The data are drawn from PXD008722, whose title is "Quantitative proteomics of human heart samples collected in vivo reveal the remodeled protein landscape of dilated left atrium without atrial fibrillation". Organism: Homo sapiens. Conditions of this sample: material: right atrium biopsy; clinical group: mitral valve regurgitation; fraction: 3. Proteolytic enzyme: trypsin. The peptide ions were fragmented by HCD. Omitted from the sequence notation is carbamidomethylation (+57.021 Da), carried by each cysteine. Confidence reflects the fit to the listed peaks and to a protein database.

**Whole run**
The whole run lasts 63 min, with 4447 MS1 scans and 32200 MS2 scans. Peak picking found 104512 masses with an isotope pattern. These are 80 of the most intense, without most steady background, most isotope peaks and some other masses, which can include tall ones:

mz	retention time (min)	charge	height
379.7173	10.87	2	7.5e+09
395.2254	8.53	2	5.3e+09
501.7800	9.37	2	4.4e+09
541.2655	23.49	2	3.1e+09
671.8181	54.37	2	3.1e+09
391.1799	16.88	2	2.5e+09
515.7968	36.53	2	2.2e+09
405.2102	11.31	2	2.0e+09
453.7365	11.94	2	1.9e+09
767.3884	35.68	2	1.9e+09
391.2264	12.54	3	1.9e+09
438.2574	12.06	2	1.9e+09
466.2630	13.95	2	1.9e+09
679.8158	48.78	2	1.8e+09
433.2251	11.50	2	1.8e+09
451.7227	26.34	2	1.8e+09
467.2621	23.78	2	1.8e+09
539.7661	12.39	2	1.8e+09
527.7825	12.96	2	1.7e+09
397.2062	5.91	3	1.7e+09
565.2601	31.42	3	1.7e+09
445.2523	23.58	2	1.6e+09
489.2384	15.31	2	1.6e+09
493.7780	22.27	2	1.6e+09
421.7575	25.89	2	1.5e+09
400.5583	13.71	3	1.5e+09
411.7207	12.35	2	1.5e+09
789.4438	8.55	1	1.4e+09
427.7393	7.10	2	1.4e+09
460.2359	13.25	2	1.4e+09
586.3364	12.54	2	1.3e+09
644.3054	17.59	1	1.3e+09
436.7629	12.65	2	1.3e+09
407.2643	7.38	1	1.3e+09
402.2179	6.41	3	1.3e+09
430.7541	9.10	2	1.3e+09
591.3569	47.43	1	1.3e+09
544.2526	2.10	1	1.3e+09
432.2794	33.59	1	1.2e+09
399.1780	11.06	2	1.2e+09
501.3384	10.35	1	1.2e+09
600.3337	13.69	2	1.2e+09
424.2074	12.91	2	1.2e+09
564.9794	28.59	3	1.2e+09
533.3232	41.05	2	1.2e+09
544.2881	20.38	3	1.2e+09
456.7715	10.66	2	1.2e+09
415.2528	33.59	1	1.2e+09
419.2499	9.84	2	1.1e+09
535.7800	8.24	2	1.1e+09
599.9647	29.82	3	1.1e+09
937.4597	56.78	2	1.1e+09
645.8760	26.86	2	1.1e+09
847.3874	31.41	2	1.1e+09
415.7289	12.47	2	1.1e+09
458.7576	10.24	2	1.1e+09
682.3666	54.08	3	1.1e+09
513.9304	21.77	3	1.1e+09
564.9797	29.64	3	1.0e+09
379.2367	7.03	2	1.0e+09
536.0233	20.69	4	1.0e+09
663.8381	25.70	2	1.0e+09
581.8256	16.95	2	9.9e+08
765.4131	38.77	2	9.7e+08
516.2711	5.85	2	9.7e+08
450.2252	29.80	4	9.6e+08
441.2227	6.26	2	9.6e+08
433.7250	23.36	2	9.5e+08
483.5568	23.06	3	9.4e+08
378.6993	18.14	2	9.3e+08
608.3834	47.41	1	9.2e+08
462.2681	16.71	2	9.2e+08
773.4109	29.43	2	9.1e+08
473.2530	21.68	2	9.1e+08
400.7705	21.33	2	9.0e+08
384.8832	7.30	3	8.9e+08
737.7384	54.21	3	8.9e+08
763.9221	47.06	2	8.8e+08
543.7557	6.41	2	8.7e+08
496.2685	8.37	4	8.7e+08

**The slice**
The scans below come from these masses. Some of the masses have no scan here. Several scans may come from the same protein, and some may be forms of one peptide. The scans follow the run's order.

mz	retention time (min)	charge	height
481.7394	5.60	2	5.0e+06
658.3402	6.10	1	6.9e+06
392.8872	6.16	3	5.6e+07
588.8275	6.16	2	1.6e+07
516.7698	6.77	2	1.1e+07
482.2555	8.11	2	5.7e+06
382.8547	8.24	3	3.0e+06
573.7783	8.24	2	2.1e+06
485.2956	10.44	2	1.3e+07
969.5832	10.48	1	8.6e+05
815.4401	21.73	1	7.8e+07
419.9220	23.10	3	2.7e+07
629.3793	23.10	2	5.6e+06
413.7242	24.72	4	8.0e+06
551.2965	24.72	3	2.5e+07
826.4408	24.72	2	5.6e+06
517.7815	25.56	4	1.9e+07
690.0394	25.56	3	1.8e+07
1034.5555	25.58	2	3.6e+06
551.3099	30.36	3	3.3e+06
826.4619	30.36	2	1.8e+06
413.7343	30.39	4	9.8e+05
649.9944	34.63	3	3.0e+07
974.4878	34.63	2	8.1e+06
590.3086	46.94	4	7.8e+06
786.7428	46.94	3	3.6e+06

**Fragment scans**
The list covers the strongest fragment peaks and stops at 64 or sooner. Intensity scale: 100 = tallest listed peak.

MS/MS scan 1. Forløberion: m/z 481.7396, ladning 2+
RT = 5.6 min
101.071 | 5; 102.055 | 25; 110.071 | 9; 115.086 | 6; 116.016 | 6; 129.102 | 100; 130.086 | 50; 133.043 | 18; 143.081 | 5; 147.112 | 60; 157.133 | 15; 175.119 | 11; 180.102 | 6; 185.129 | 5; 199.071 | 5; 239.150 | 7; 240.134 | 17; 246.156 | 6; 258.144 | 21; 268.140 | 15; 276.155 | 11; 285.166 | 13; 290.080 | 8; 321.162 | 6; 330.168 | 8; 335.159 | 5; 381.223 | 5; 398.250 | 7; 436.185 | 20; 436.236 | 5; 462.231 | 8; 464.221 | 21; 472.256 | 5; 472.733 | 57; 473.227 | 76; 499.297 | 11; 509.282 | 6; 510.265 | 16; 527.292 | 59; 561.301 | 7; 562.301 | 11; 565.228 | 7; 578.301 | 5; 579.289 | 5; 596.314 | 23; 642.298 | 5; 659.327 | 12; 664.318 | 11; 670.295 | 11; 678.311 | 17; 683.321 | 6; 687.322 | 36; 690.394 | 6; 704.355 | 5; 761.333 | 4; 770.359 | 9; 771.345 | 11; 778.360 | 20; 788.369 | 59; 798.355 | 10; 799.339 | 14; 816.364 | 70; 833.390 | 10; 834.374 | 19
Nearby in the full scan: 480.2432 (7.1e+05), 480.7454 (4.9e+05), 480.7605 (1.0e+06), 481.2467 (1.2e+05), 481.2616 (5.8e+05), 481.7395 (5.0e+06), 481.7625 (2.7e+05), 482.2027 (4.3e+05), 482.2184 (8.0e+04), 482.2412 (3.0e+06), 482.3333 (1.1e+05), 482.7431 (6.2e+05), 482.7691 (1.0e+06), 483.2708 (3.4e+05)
Putative IDs:
1. QRLECEK (very strong)
Fragment assignments:
  101.071 a1
  102.055 E immonium
  129.102 y1-H2O
  130.086 y1-NH3
  133.043 C(cam) immonium
  147.112 y1
  258.144 y2-H2O
  268.140 b2-NH3
  276.155 y2
  285.166 b2
  290.080 int EC
  335.159 b5-H2O++
  381.223 b3-NH3
  398.250 b3
  436.185 y3
  472.733 precursor-H2O++
  473.227 precursor-NH3++
  499.297 a4
  509.282 b4-H2O
  510.265 b4-NH3
  527.292 b4
  565.228 y4
  659.327 a5
  670.295 b5-NH3
  678.311 y5
  687.322 b5
  788.369 a6
  798.355 b6-H2O
  799.339 b6-NH3
  816.364 b6

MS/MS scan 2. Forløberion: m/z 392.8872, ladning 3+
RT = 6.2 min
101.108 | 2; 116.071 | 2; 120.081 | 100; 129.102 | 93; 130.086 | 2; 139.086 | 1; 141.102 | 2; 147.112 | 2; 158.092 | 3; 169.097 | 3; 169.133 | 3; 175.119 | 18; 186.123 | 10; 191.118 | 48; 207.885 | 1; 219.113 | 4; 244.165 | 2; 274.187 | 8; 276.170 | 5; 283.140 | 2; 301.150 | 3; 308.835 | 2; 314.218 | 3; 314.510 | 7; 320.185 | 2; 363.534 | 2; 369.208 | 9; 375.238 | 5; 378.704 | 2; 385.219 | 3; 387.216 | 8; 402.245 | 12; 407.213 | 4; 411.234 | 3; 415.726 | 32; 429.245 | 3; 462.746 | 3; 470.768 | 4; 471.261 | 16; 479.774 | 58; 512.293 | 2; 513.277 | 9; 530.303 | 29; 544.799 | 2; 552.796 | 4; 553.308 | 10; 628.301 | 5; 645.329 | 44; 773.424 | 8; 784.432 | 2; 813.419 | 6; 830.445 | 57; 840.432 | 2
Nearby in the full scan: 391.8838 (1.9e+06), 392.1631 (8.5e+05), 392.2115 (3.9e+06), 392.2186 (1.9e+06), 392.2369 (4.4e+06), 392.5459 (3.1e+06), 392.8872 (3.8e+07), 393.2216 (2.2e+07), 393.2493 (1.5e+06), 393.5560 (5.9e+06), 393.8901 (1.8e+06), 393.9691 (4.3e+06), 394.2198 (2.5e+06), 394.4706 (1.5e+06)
Putative IDs:
1. AFKGKDQQVR (very strong)
Fragment assignments:
  101.108 K immonium
  120.081 F immonium
  158.092 y1-NH3
  175.119 y1
  186.123 int KG
  191.118 a2
  219.113 b2
  274.187 y2
  276.170 int FK
  301.150 int GKD
  314.218 int KGK
  320.185 y8+++
  369.208 y9+++
  378.704 y6-NH3++
  385.219 y3-NH3
  387.216 y6++
  402.245 y3
  407.213 y7-NH3++
  415.726 y7++
  429.245 int KGKD
  470.768 y8-H2O++
  471.261 y8-NH3++
  479.774 y8++
  512.293 y4-H2O
  513.277 y4-NH3
  530.303 y4
  544.799 y9-NH3++
  553.308 y9++
  628.301 y5-NH3
  645.329 y5
  773.424 y6
  813.419 y7-NH3
  830.445 y7

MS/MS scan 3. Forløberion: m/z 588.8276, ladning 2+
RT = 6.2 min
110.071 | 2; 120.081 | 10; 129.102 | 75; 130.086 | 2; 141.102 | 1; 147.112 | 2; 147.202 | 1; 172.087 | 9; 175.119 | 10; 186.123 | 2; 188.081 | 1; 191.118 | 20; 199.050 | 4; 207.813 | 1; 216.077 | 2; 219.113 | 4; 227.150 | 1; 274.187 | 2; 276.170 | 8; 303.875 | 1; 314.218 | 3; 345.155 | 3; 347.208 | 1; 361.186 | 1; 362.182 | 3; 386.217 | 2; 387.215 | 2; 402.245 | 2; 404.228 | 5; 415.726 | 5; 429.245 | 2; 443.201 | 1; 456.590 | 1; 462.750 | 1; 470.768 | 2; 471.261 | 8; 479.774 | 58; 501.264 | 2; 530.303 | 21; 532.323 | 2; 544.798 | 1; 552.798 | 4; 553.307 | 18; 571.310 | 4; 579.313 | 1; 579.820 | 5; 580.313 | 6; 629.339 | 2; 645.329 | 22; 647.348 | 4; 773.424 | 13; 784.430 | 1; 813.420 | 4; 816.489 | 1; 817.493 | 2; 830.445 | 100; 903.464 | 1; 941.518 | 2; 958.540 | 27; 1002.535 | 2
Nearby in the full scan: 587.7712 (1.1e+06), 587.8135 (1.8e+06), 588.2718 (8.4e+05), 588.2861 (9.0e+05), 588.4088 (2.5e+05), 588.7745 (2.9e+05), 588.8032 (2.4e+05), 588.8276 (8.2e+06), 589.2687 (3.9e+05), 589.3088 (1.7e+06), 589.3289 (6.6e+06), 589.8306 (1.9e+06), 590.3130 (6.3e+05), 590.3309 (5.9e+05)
The same neutral mass as scan 2, at another charge and at about the same time. Recurring here: scan 2's y4, y5, y6, y6++, y7, y7++, y8++ and y9++.
Putative IDs:
1. AFKGKDQQVR (very strong)
Fragment assignments:
  120.081 F immonium
  175.119 y1
  186.123 int KG
  191.118 a2
  219.113 b2
  274.187 y2
  276.170 int FK
  314.218 int KGK
  347.208 b3
  386.217 b4-H2O
  387.215 y6++
  402.245 y3
  404.228 b4
  415.726 y7++
  429.245 int KGKD
  470.768 y8-H2O++
  471.261 y8-NH3++
  479.774 y8++
  530.303 y4
  532.323 b5
  544.798 y9-NH3++
  553.307 y9++
  579.820 precursor-H2O++
  580.313 precursor-NH3++
  629.339 b6-H2O
  645.329 y5
  647.348 b6
  773.424 y6
  813.420 y7-NH3
  830.445 y7
  903.464 b8
  941.518 y8-NH3
  958.540 y8
  1002.535 b9

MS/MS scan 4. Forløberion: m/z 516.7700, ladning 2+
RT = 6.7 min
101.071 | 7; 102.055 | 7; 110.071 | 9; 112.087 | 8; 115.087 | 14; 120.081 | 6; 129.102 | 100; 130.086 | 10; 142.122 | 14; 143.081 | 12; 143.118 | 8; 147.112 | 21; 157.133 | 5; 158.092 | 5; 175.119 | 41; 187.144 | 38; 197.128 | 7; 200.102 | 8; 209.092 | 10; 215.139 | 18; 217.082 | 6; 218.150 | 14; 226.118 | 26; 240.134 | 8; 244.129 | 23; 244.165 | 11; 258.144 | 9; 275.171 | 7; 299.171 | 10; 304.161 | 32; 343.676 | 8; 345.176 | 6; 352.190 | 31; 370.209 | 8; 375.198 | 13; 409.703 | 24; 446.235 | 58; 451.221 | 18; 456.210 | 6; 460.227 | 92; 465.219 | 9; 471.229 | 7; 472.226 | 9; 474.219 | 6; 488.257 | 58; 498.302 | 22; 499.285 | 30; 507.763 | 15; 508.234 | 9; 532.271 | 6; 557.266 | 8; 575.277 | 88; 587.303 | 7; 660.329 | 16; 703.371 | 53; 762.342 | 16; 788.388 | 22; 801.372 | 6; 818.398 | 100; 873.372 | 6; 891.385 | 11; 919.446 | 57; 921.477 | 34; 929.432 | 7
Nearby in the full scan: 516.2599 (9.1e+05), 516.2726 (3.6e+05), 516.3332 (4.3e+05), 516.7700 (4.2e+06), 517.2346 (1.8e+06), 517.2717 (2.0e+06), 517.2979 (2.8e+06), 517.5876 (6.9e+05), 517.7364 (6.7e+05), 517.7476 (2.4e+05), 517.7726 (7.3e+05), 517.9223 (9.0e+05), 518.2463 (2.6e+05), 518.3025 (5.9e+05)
Putative IDs:
1. ITDKEAAER (very strong)
Fragment assignments:
  102.055 E immonium
  112.087 R-NH3 immonium
  115.087 int AA-CO
  143.081 int AA
  158.092 y1-NH3
  175.119 y1
  187.144 a2
  197.128 b2-H2O
  215.139 b2
  217.082 int TD
  240.134 int KE-H2O
  244.129 int DK
  258.144 int KE
  304.161 y2
  343.676 y6-NH3++
  345.176 int TDK
  352.190 y6++
  375.198 y3
  409.703 y7++
  446.235 y4
  451.221 y8-H2O++
  460.227 y8++
  474.219 int TDKE
  507.763 precursor-H2O++
  557.266 y5-H2O
  575.277 y5
  587.303 b5
  703.371 y6
  801.372 y7-NH3
  818.398 y7
  919.446 y8

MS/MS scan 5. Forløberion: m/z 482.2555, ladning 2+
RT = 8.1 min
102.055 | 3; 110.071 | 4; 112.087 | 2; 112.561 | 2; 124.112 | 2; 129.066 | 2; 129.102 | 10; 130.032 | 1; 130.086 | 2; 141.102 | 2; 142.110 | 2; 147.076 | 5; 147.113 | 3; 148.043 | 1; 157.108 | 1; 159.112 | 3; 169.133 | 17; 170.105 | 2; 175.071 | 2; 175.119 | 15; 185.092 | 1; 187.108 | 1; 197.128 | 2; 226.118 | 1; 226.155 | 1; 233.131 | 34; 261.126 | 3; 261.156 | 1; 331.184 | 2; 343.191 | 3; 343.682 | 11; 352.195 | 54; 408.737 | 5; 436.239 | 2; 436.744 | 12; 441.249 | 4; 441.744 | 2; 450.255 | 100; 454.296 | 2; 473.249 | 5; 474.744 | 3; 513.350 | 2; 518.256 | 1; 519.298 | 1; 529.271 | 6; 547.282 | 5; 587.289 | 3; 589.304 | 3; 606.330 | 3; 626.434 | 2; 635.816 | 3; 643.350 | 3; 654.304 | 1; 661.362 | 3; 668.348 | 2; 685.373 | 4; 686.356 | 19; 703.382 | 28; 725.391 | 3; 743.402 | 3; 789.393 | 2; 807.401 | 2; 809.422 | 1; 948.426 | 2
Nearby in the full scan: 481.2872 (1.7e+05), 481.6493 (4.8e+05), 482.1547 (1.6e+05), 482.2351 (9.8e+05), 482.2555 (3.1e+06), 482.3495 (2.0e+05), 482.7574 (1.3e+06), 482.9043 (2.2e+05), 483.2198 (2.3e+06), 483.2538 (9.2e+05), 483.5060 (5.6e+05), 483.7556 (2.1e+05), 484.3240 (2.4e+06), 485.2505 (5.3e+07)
Putative IDs:
1. M[Oxidation]LPSTSRR (very strong)
Fragment assignments:
  112.087 R-NH3 immonium
  157.108 y1-H2O
  175.119 y1
  185.092 int PS
  197.128 b2-CH4SO
  233.131 a2
  261.126 b2
  343.191 y6-H2O++
  343.682 y6-NH3++
  352.195 y6++
  408.737 y7++
  450.255 precursor-CH4SO++
  473.249 precursor-H2O++
  519.298 y4
  529.271 int PSTSR
  589.304 y5-NH3
  606.330 y5
  685.373 y6-H2O
  686.356 y6-NH3
  703.382 y6
  725.391 b7-CH4SO
  789.393 b7

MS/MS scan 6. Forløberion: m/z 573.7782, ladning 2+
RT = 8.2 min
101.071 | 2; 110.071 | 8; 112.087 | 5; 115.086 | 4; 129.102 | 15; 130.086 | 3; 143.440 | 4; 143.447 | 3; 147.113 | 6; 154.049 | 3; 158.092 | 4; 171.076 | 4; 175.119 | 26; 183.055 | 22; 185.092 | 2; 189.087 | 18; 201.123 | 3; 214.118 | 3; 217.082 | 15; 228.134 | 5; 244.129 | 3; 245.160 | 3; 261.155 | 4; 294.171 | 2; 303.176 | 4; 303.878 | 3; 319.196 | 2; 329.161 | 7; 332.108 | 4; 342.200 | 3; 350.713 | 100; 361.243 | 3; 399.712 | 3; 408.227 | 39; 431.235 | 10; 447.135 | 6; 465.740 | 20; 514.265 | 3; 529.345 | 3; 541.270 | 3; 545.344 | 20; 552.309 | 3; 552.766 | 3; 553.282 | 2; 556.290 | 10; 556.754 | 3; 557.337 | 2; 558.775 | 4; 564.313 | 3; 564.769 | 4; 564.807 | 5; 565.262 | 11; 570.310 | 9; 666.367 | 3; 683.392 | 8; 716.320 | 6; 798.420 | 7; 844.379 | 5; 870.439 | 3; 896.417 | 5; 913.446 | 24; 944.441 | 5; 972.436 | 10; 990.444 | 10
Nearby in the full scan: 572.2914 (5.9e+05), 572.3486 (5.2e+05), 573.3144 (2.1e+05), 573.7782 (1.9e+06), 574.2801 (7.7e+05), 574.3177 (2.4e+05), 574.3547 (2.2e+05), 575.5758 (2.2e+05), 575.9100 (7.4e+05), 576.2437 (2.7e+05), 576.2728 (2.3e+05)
Putative IDs:
1. SEDDLRQQR (very strong)
Fragment assignments:
  101.071 Q immonium
  112.087 R-NH3 immonium
  158.092 y1-NH3
  175.119 y1
  189.087 a2
  217.082 b2
  294.171 y4++
  303.176 y2
  332.108 b3
  342.200 y5-NH3++
  350.713 y5++
  399.712 y6-NH3++
  408.227 y6++
  431.235 y3
  447.135 b4
  465.740 y7++
  564.769 precursor-H2O++
  565.262 precursor-NH3++
  570.310 y4-NH3
  683.392 y5-NH3
  716.320 b6
  798.420 y6-NH3
  844.379 b7
  913.446 y7-NH3
  944.441 a8
  972.436 b8

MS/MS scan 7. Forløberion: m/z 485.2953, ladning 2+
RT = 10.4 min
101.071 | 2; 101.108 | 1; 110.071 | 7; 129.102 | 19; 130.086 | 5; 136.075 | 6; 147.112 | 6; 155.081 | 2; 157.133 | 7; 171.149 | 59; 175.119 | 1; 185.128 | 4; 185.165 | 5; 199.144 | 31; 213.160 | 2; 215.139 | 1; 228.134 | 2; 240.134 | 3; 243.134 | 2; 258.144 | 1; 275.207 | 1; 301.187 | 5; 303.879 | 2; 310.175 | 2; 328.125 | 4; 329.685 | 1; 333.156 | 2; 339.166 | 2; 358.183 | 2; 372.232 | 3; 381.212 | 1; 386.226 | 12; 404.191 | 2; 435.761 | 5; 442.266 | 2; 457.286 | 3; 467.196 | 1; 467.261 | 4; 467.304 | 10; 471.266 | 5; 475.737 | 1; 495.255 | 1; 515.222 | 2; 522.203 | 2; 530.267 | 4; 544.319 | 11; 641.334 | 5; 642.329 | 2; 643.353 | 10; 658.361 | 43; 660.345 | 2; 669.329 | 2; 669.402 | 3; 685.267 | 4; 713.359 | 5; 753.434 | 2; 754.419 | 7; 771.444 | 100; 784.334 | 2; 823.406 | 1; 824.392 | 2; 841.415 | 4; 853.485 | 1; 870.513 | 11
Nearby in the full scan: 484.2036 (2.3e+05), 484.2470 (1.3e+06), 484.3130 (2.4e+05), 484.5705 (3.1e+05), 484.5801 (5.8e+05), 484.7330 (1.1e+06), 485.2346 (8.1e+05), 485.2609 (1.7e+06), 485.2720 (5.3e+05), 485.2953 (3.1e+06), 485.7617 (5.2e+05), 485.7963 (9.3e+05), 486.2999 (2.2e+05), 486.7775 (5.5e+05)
Putative IDs:
1. VVLNSRPGK (very strong)
Fragment assignments:
  101.108 K immonium
  129.102 y1-H2O
  130.086 y1-NH3
  147.112 y1
  155.081 int PG
  171.149 a2
  185.165 int VL-CO
  199.144 b2
  213.160 int VL
  228.134 int LN
  301.187 y3
  329.685 y6++
  358.183 int NSR
  386.226 y7++
  435.761 y8++
  457.286 y4
  471.266 int LNSR
  544.319 y5
  641.334 y6-NH3
  658.361 y6
  669.402 b6
  753.434 y7-H2O
  754.419 y7-NH3
  771.444 y7
  853.485 y8-NH3
  870.513 y8

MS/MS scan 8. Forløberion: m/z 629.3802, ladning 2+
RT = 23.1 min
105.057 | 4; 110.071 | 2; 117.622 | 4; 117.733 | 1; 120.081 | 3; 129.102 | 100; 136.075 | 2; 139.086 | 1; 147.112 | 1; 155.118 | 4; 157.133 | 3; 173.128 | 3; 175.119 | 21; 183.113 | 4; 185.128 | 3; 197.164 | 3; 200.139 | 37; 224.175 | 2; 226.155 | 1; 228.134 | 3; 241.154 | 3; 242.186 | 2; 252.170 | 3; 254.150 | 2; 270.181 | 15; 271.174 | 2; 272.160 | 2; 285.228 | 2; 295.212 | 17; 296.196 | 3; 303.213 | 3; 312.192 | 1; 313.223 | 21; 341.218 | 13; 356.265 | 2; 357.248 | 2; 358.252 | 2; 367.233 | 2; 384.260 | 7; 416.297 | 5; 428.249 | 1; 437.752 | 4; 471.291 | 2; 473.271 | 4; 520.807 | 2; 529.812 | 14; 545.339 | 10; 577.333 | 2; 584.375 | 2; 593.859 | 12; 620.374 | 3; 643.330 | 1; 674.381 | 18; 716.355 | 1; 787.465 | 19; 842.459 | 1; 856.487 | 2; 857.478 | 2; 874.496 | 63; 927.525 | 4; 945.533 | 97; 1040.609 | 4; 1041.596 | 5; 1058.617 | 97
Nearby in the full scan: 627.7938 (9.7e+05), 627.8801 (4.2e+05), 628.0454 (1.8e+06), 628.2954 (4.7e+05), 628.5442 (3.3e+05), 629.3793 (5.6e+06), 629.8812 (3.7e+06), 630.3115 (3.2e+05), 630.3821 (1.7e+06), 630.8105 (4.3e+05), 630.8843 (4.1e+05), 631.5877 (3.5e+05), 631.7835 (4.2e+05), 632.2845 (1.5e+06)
Putative IDs:
1. AKLASLEELKR (very strong)
Fragment assignments:
  157.133 int LA-CO
  175.119 y1
  183.113 b2-NH3
  185.128 int LA
  200.139 b2
  242.186 int KL
  254.150 int LAS-H2O
  272.160 int LAS
  285.228 a3
  295.212 b3-H2O
  296.196 b3-NH3
  303.213 y2
  313.223 b3
  356.265 a4
  367.233 b4-NH3
  384.260 b4
  416.297 y3
  437.752 y7++
  471.291 b5
  473.271 y8++
  520.807 y9-H2O++
  529.812 y9++
  545.339 y4
  584.375 b6
  593.859 y10++
  620.374 precursor-H2O++
  674.381 y5
  787.465 y6
  842.459 b8
  856.487 y7-H2O
  857.478 y7-NH3
  874.496 y7
  927.525 y8-H2O
  945.533 y8
  1040.609 y9-H2O
  1041.596 y9-NH3
  1058.617 y9

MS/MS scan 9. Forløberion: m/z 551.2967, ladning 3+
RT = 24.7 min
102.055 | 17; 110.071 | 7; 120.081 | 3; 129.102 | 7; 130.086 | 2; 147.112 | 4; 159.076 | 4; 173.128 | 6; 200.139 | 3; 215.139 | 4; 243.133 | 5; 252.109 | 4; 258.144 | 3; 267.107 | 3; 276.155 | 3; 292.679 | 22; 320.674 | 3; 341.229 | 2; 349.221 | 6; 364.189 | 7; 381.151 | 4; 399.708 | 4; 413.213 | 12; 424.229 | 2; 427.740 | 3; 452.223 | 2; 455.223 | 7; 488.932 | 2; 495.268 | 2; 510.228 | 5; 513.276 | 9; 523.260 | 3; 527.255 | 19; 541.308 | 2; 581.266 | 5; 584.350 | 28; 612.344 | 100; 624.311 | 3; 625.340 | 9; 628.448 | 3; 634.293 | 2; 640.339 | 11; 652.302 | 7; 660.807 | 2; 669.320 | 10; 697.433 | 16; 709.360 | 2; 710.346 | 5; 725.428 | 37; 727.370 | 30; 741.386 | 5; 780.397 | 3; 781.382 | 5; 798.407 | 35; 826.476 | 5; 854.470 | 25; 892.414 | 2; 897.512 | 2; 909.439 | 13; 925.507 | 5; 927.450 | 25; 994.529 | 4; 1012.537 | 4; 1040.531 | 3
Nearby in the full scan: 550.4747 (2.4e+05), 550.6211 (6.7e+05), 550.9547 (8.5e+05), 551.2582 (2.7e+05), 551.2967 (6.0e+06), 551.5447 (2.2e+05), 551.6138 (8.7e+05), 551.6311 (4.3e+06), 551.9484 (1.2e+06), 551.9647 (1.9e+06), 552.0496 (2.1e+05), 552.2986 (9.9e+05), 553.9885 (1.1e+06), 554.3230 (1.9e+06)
Putative IDs:
1. AIRDGVIEASINHEK (very strong)
Fragment assignments:
  102.055 E immonium
  110.071 H immonium
  129.102 y1-H2O
  130.086 y1-NH3
  147.112 y1
  159.076 int AS
  215.139 int IE-CO
  243.133 int IE
  252.109 int NH
  258.144 y2-H2O
  267.107 int HE
  276.155 y2
  320.674 y5++
  341.229 b3
  364.189 y6++
  381.151 int NHE
  399.708 y7++
  413.213 y3
  427.740 b8++
  452.223 int SINH
  455.223 y8-H2O++
  495.268 b5-H2O
  510.228 y4-NH3
  513.276 b5
  527.255 y4
  584.350 a6
  612.344 b6
  640.339 y5
  697.433 a7
  709.360 y6-H2O
  710.346 y6-NH3
  725.428 b7
  727.370 y6
  780.397 y7-H2O
  781.382 y7-NH3
  798.407 y7
  826.476 a8
  854.470 b8
  897.512 a9
  909.439 y8-H2O
  925.507 b9
  927.450 y8
  994.529 b10-H2O
  1012.537 b10
  1040.531 y9

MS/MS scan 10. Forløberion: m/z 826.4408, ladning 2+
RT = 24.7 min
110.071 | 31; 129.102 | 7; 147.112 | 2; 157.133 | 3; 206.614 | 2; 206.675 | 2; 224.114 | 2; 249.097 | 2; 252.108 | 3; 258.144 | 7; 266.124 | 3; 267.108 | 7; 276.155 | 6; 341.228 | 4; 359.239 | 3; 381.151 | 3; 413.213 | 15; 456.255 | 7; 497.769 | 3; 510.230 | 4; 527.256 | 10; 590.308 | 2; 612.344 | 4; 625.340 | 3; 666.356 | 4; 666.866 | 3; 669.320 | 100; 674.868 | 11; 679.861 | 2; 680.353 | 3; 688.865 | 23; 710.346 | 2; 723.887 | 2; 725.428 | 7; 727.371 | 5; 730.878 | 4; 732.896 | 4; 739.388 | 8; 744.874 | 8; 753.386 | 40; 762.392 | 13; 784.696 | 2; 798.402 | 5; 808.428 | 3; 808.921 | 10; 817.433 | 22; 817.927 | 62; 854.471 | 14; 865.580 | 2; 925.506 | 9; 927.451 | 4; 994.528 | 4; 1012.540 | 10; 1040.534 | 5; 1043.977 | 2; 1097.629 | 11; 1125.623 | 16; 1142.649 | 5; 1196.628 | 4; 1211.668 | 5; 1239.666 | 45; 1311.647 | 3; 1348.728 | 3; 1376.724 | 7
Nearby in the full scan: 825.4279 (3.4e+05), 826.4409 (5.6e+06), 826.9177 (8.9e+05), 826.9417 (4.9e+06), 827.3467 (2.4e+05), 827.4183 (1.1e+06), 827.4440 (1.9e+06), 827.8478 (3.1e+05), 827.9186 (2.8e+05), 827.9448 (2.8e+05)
Same neutral mass as scan 9, at another charge and at about the same time. Recurring here: that scan's y1, y2, y3, y4, y6, y7, y8 and y9.
Putative IDs:
1. AIRDGVIEASINHEK (very strong)
Fragment assignments:
  110.071 H immonium
  129.102 y1-H2O
  147.112 y1
  157.133 a2
  224.114 int NH-CO
  249.097 int HE-H2O
  252.108 int NH
  258.144 y2-H2O
  267.108 int HE
  276.155 y2
  341.228 b3
  381.151 int NHE
  413.213 y3
  456.255 b4
  497.769 b10-H2O++
  510.230 y4-NH3
  527.256 y4
  612.344 b6
  679.861 b13-H2O++
  680.353 b13-NH3++
  688.865 b13++
  710.346 y6-NH3
  725.428 b7
  727.371 y6
  744.874 b14-NH3++
  753.386 b14++
  798.402 y7
  817.433 precursor-H2O++
  817.927 precursor-NH3++
  854.471 b8
  925.506 b9
  927.451 y8
  994.528 b10-H2O
  1012.540 b10
  1040.534 y9
  1097.629 a11
  1125.623 b11
  1196.628 y11
  1211.668 a12
  1239.666 b12
  1311.647 y12
  1348.728 a13
  1376.724 b13

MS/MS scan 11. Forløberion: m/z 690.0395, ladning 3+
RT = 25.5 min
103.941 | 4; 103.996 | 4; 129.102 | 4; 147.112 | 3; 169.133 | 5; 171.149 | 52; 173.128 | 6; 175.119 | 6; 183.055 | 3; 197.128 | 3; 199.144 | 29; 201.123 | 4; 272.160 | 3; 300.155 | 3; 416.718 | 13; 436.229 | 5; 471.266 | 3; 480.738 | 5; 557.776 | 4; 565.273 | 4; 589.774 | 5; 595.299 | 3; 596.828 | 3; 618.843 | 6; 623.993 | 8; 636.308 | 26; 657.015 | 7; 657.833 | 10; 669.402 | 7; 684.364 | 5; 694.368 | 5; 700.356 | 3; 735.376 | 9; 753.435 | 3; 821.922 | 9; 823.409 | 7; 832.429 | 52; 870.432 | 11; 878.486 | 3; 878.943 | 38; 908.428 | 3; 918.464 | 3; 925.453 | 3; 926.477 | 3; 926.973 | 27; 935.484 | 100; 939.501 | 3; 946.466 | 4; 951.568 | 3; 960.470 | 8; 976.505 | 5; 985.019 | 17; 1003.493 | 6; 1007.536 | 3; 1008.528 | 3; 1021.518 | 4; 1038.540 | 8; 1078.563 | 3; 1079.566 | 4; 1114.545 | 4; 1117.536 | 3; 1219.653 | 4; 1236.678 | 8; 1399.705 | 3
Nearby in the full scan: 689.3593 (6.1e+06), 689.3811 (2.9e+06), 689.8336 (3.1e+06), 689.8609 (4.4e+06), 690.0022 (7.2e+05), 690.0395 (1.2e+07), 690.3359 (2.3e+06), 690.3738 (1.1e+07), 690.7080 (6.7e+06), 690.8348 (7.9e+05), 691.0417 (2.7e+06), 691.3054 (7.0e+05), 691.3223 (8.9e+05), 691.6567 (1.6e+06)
Compared with scan 7, this peptide measures about 1098.52 Da heavier. Shared peaks include that scan's b2 and b6. Shifted by that mass, divided by the ion's charge: that scan's y3 to 1399.705 (y13 here), y6++ to 878.943 (y16++ here), y7++ to 935.484 (y17++ here), y8++ to 985.019 (y18++ here).
Putative IDs:
1. VVLNSRPGKNGNPVAENFR (very strong)
Fragment assignments:
  169.133 int PV-CO
  171.149 a2
  175.119 y1
  197.128 int PV
  199.144 b2
  300.155 int VAE
  416.718 y7++
  436.229 y3
  471.266 int LNSR
  565.273 y4
  618.843 b12++
  623.993 y17+++
  636.308 y5
  657.015 y18+++
  669.402 b6
  684.364 precursor-NH3+++
  700.356 y13++
  735.376 y6
  821.922 y15++
  832.429 y7
  870.432 y16-NH3++
  878.943 y16++
  926.477 y17-H2O++
  926.973 y17-NH3++
  935.484 y17++
  946.466 y8
  951.568 b9
  976.505 y18-NH3++
  985.019 y18++
  1003.493 y9
  1117.536 y10
  1219.653 b12-NH3
  1236.678 b12
  1399.705 y13

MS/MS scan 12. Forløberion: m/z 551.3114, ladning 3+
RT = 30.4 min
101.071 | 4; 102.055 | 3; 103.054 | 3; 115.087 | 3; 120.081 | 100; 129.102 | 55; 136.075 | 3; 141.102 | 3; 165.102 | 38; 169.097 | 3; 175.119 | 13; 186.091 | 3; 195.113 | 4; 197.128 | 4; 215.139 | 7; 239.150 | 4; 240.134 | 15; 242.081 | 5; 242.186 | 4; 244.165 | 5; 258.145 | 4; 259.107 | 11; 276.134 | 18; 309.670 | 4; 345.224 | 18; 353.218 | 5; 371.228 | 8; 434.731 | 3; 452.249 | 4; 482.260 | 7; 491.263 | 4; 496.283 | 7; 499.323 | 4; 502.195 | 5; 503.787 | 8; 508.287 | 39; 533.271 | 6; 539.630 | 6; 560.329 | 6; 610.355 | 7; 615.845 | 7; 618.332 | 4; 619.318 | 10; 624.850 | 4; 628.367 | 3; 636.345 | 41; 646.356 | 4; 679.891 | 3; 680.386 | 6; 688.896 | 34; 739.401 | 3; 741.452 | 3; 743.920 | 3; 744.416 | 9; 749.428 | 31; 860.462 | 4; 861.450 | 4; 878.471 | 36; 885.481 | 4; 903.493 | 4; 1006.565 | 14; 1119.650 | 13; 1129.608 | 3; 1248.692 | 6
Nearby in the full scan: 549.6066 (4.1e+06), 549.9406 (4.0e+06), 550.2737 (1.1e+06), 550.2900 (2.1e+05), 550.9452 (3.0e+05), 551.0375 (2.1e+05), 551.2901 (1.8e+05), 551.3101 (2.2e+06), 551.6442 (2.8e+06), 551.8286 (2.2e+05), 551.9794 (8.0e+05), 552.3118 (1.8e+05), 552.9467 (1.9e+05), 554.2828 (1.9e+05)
Putative IDs:
1. FQKELKEIQYGIR (very strong)
Fragment assignments:
  101.071 Q immonium
  102.055 E immonium
  120.081 F immonium
  136.075 Y immonium
  175.119 y1
  240.134 int KE-H2O
  242.186 int LK
  258.145 int KE
  259.107 b2-NH3
  276.134 b2
  345.224 y3
  353.218 int KEL-H2O
  371.228 int KEL
  452.249 b7++
  491.263 y4-NH3
  499.323 int KELK
  503.787 y8++
  508.287 y4
  533.271 b4
  560.329 y9++
  615.845 y10-H2O++
  619.318 y5-NH3
  624.850 y10++
  636.345 y5
  646.356 b5
  679.891 y11-H2O++
  680.386 y11-NH3++
  688.896 y11++
  739.401 b12++
  743.920 y12-H2O++
  744.416 y12-NH3++
  749.428 y6
  860.462 y7-H2O
  861.450 y7-NH3
  878.471 y7
  885.481 b7-H2O
  903.493 b7
  1006.565 y8
  1119.650 y9
  1248.692 y10

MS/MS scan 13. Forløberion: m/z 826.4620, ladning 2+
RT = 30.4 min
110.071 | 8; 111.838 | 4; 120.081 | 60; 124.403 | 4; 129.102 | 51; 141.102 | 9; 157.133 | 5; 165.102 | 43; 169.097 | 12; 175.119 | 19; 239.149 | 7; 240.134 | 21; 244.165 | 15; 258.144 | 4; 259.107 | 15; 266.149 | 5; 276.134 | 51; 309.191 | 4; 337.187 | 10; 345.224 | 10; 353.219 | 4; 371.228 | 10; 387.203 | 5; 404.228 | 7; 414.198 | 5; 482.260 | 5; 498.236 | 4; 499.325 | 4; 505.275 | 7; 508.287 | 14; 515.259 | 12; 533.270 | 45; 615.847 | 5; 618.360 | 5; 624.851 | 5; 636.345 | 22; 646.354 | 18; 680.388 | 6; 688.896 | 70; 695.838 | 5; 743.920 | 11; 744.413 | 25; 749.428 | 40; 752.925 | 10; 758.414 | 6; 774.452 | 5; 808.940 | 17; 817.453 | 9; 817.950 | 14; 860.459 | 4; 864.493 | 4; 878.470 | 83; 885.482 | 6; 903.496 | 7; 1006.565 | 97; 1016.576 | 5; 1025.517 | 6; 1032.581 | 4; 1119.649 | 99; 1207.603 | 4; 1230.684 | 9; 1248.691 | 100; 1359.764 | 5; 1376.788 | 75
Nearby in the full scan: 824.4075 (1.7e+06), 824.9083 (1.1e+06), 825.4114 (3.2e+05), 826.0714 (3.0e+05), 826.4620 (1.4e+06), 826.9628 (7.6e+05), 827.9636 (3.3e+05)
Same neutral mass as scan 12, in a different charge state and at about the same time. Recurring here: that scan's y5, y6, y7, y8, y9, y10, y10++ and y11++.
Putative IDs:
1. FQKELKEIQYGIR (very strong)
Fragment assignments:
  120.081 F immonium
  175.119 y1
  240.134 int KE-H2O
  258.144 int KE
  259.107 b2-NH3
  276.134 b2
  345.224 y3
  353.219 int KEL-H2O
  371.228 int KEL
  387.203 b3-NH3
  404.228 b3
  499.325 int KELK
  505.275 a4
  508.287 y4
  515.259 b4-H2O
  533.270 b4
  615.847 y10-H2O++
  618.360 a5
  624.851 y10++
  636.345 y5
  646.354 b5
  680.388 y11-NH3++
  688.896 y11++
  743.920 y12-H2O++
  744.413 y12-NH3++
  749.428 y6
  752.925 y12++
  774.452 b6
  817.453 precursor-H2O++
  817.950 precursor-NH3++
  860.459 y7-H2O
  878.470 y7
  885.482 b7-H2O
  903.496 b7
  1006.565 y8
  1016.576 b8
  1119.649 y9
  1230.684 y10-H2O
  1248.691 y10
  1359.764 y11-NH3
  1376.788 y11

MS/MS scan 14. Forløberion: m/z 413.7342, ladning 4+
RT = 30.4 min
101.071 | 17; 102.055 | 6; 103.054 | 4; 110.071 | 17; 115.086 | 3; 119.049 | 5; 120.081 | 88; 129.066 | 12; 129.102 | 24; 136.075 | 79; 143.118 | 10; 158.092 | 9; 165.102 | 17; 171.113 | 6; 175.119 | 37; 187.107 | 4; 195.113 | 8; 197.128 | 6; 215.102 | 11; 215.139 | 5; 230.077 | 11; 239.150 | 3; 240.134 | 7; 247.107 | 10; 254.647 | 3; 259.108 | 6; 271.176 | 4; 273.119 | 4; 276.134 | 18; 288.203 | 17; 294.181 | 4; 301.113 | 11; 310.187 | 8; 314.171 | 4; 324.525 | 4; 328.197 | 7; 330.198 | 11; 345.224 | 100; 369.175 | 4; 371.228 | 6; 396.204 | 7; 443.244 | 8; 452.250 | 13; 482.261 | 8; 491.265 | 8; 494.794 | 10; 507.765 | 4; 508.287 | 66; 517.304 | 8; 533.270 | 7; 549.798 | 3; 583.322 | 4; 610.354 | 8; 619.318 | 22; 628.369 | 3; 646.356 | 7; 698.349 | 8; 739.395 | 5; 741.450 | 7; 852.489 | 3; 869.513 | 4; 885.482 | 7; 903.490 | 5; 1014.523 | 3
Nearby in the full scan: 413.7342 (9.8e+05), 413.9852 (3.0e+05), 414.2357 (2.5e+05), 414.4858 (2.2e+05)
Same neutral mass as scan 13, in a different charge state and at about the same time. The peaks in common include that scan's b2, b4, b5, b7, y1, y3 and y4.
Putative IDs:
1. FQKELKEIQYGIR (very strong)
Fragment assignments:
  101.071 Q immonium
  102.055 E immonium
  120.081 F immonium
  136.075 Y immonium
  143.118 int GI-CO
  158.092 y1-NH3
  171.113 int GI
  175.119 y1
  254.647 y4++
  259.108 b2-NH3
  271.176 y2-NH3
  276.134 b2
  288.203 y2
  328.197 y3-NH3
  345.224 y3
  371.228 int KEL
  443.244 b7-H2O++
  452.250 b7++
  491.265 y4-NH3
  508.287 y4
  533.270 b4
  619.318 y5-NH3
  646.356 b5
  885.482 b7-H2O
  903.490 b7

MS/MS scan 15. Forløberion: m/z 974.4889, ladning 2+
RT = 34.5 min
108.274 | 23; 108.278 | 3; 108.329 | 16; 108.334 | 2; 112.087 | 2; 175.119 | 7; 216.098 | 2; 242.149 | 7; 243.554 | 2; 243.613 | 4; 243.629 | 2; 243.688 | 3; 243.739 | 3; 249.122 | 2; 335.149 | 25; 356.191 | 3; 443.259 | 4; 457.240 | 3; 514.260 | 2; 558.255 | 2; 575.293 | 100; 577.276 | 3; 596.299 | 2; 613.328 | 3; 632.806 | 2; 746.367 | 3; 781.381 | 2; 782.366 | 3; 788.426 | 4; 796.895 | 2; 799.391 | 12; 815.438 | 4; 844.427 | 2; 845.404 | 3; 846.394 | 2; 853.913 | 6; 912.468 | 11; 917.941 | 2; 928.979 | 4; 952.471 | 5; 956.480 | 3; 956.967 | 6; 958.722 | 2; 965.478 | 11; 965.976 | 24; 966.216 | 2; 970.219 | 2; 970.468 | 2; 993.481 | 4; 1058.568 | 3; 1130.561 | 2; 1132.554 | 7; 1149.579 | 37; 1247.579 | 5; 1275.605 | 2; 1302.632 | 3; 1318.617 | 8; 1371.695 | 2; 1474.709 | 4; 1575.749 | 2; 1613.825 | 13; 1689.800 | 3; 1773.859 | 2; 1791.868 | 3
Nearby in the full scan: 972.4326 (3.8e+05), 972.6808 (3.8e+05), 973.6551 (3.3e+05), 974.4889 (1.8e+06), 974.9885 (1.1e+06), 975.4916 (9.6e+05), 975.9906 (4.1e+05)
Putative IDs:
1. LQNTGVADGYPVRLECR (very strong)
Fragment assignments:
  112.087 R-NH3 immonium
  175.119 y1
  216.098 int NT
  242.149 b2
  335.149 y2
  356.191 b3
  457.240 b4
  514.260 b5
  575.293 y9++
  577.276 y4
  596.299 b6-NH3
  613.328 b6
  632.806 y10++
  746.367 y13++
  781.381 b8-H2O
  782.366 b8-NH3
  796.895 y14++
  799.391 b8
  845.404 y15-NH3++
  853.913 y15++
  912.468 y7-NH3
  917.941 y16++
  965.478 precursor-H2O++
  965.976 precursor-NH3++
  1132.554 y9-NH3
  1149.579 y9
  1247.579 y10-NH3
  1318.617 y11-NH3
  1371.695 b13
  1474.709 y13-NH3
  1575.749 y14-NH3
  1613.825 b15
  1689.800 y15-NH3
  1773.859 b16

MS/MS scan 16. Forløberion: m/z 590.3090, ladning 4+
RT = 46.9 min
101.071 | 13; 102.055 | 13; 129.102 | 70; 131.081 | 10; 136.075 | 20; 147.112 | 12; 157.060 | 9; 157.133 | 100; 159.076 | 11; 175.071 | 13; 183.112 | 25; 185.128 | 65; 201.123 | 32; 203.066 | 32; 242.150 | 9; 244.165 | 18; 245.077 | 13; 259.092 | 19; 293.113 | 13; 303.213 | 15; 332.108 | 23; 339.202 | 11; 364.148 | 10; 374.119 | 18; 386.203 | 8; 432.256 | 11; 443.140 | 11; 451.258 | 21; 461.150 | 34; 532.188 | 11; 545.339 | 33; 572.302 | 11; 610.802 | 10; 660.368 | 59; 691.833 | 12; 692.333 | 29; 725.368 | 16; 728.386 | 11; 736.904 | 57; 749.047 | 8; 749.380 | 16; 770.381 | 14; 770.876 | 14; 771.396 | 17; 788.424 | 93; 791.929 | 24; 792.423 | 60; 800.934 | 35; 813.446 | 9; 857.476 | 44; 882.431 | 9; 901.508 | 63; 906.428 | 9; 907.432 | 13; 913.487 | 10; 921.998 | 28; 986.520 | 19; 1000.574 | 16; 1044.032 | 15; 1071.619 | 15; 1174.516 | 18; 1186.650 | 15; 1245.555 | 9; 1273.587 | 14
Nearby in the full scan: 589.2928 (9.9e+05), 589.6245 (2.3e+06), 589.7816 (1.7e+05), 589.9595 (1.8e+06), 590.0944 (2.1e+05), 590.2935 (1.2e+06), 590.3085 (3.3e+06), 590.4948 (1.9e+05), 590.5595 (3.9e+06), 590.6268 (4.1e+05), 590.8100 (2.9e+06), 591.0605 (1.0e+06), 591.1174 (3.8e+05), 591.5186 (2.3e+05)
Putative IDs:
1. IASDEEIQGTKDAVIQDLERK (very strong)
Fragment assignments:
  101.071 Q immonium
  102.055 E immonium
  129.102 y1-H2O
  131.081 int AS-CO
  147.112 y1
  157.133 a2
  159.076 int AS
  175.071 int SD-CO
  185.128 b2
  203.066 int SD
  242.150 int IQ
  244.165 a3
  245.077 int DE
  259.092 int EE
  303.213 y2
  332.108 int SDE
  374.119 int DEE
  386.203 y6-NH3++
  432.256 y3
  451.258 y7++
  461.150 int SDEE
  545.339 y4
  660.368 y5
  725.368 y19+++
  728.386 y13-NH3++
  736.904 y13++
  749.047 y20+++
  749.380 y20+++ isotope
  771.396 y6-NH3
  788.424 y6
  791.929 y14-H2O++
  792.423 y14-NH3++
  800.934 y14++
  857.476 y15++
  901.508 y7
  913.487 y16-NH3++
  921.998 y16++
  986.520 y17++
  1000.574 y8
  1044.032 y18++
  1071.619 y9
  1186.650 y10

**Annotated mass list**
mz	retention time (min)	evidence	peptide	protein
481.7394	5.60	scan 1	QRLECEK	DSP
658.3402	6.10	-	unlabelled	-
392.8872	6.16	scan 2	AFKGKDQQVR	BCAT2
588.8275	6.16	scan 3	AFKGKDQQVR	BCAT2
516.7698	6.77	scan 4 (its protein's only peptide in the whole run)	ITDKEAAER	RPRD1B (rests on one peptide)
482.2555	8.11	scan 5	M[Oxidation]LPSTSRR	PSMD3
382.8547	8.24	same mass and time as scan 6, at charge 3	SEDDLRQQR	DSP
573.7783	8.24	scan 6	SEDDLRQQR	DSP
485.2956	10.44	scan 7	VVLNSRPGK	PTGR2
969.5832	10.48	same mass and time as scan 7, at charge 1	VVLNSRPGK	PTGR2
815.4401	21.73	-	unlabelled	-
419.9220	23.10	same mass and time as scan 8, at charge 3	AKLASLEELKR	DSP
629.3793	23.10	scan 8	AKLASLEELKR	DSP
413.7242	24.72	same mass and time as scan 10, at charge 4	AIRDGVIEASINHEK	PSMD3
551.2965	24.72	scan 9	AIRDGVIEASINHEK	PSMD3
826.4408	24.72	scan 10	AIRDGVIEASINHEK	PSMD3
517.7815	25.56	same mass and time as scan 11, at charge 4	VVLNSRPGKNGNPVAENFR	PTGR2
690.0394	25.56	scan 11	VVLNSRPGKNGNPVAENFR	PTGR2
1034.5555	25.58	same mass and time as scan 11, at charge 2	VVLNSRPGKNGNPVAENFR	PTGR2
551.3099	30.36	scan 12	FQKELKEIQYGIR	BCAT2
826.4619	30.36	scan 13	FQKELKEIQYGIR	BCAT2
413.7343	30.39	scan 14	FQKELKEIQYGIR	BCAT2
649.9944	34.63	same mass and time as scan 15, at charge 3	LQNTGVADGYPVRLECR	PALLD
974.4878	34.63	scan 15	LQNTGVADGYPVRLECR	PALLD
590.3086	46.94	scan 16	IASDEEIQGTKDAVIQDLERK	PALLD
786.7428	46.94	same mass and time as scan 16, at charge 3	IASDEEIQGTKDAVIQDLERK	PALLD

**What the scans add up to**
- Scans 1, 6 and 8: 3 peptides of Desmoplakin (DSP, P15924). These scans cover residues 1074-1084, 1629-1637 and 1851-1857 of its 2871 residues.
- Scans 2, 3, 12, 13 and 14: 2 peptides of Branched-chain-amino-acid aminotransferase, mitochondrial (BCAT2, O15382). These scans cover residues 107-116 and 372-384 of its 392 residues.
- Scans 5, 9 and 10: 2 peptides of 26S proteasome non-ATPase regulatory subunit 3 (PSMD3, O43242). These scans cover residues 100-107 and 441-455 of its 534 residues.
- Scans 7 and 11: 2 peptides of Prostaglandin reductase 2 (PTGR2, Q8N8N7). These scans cover residues 6-24 of its 351 residues.
- Scans 15 and 16: 2 peptides of Palladin (PALLD, Q8WX93). These scans cover residues 891-911 and 1240-1256 of its 1383 residues.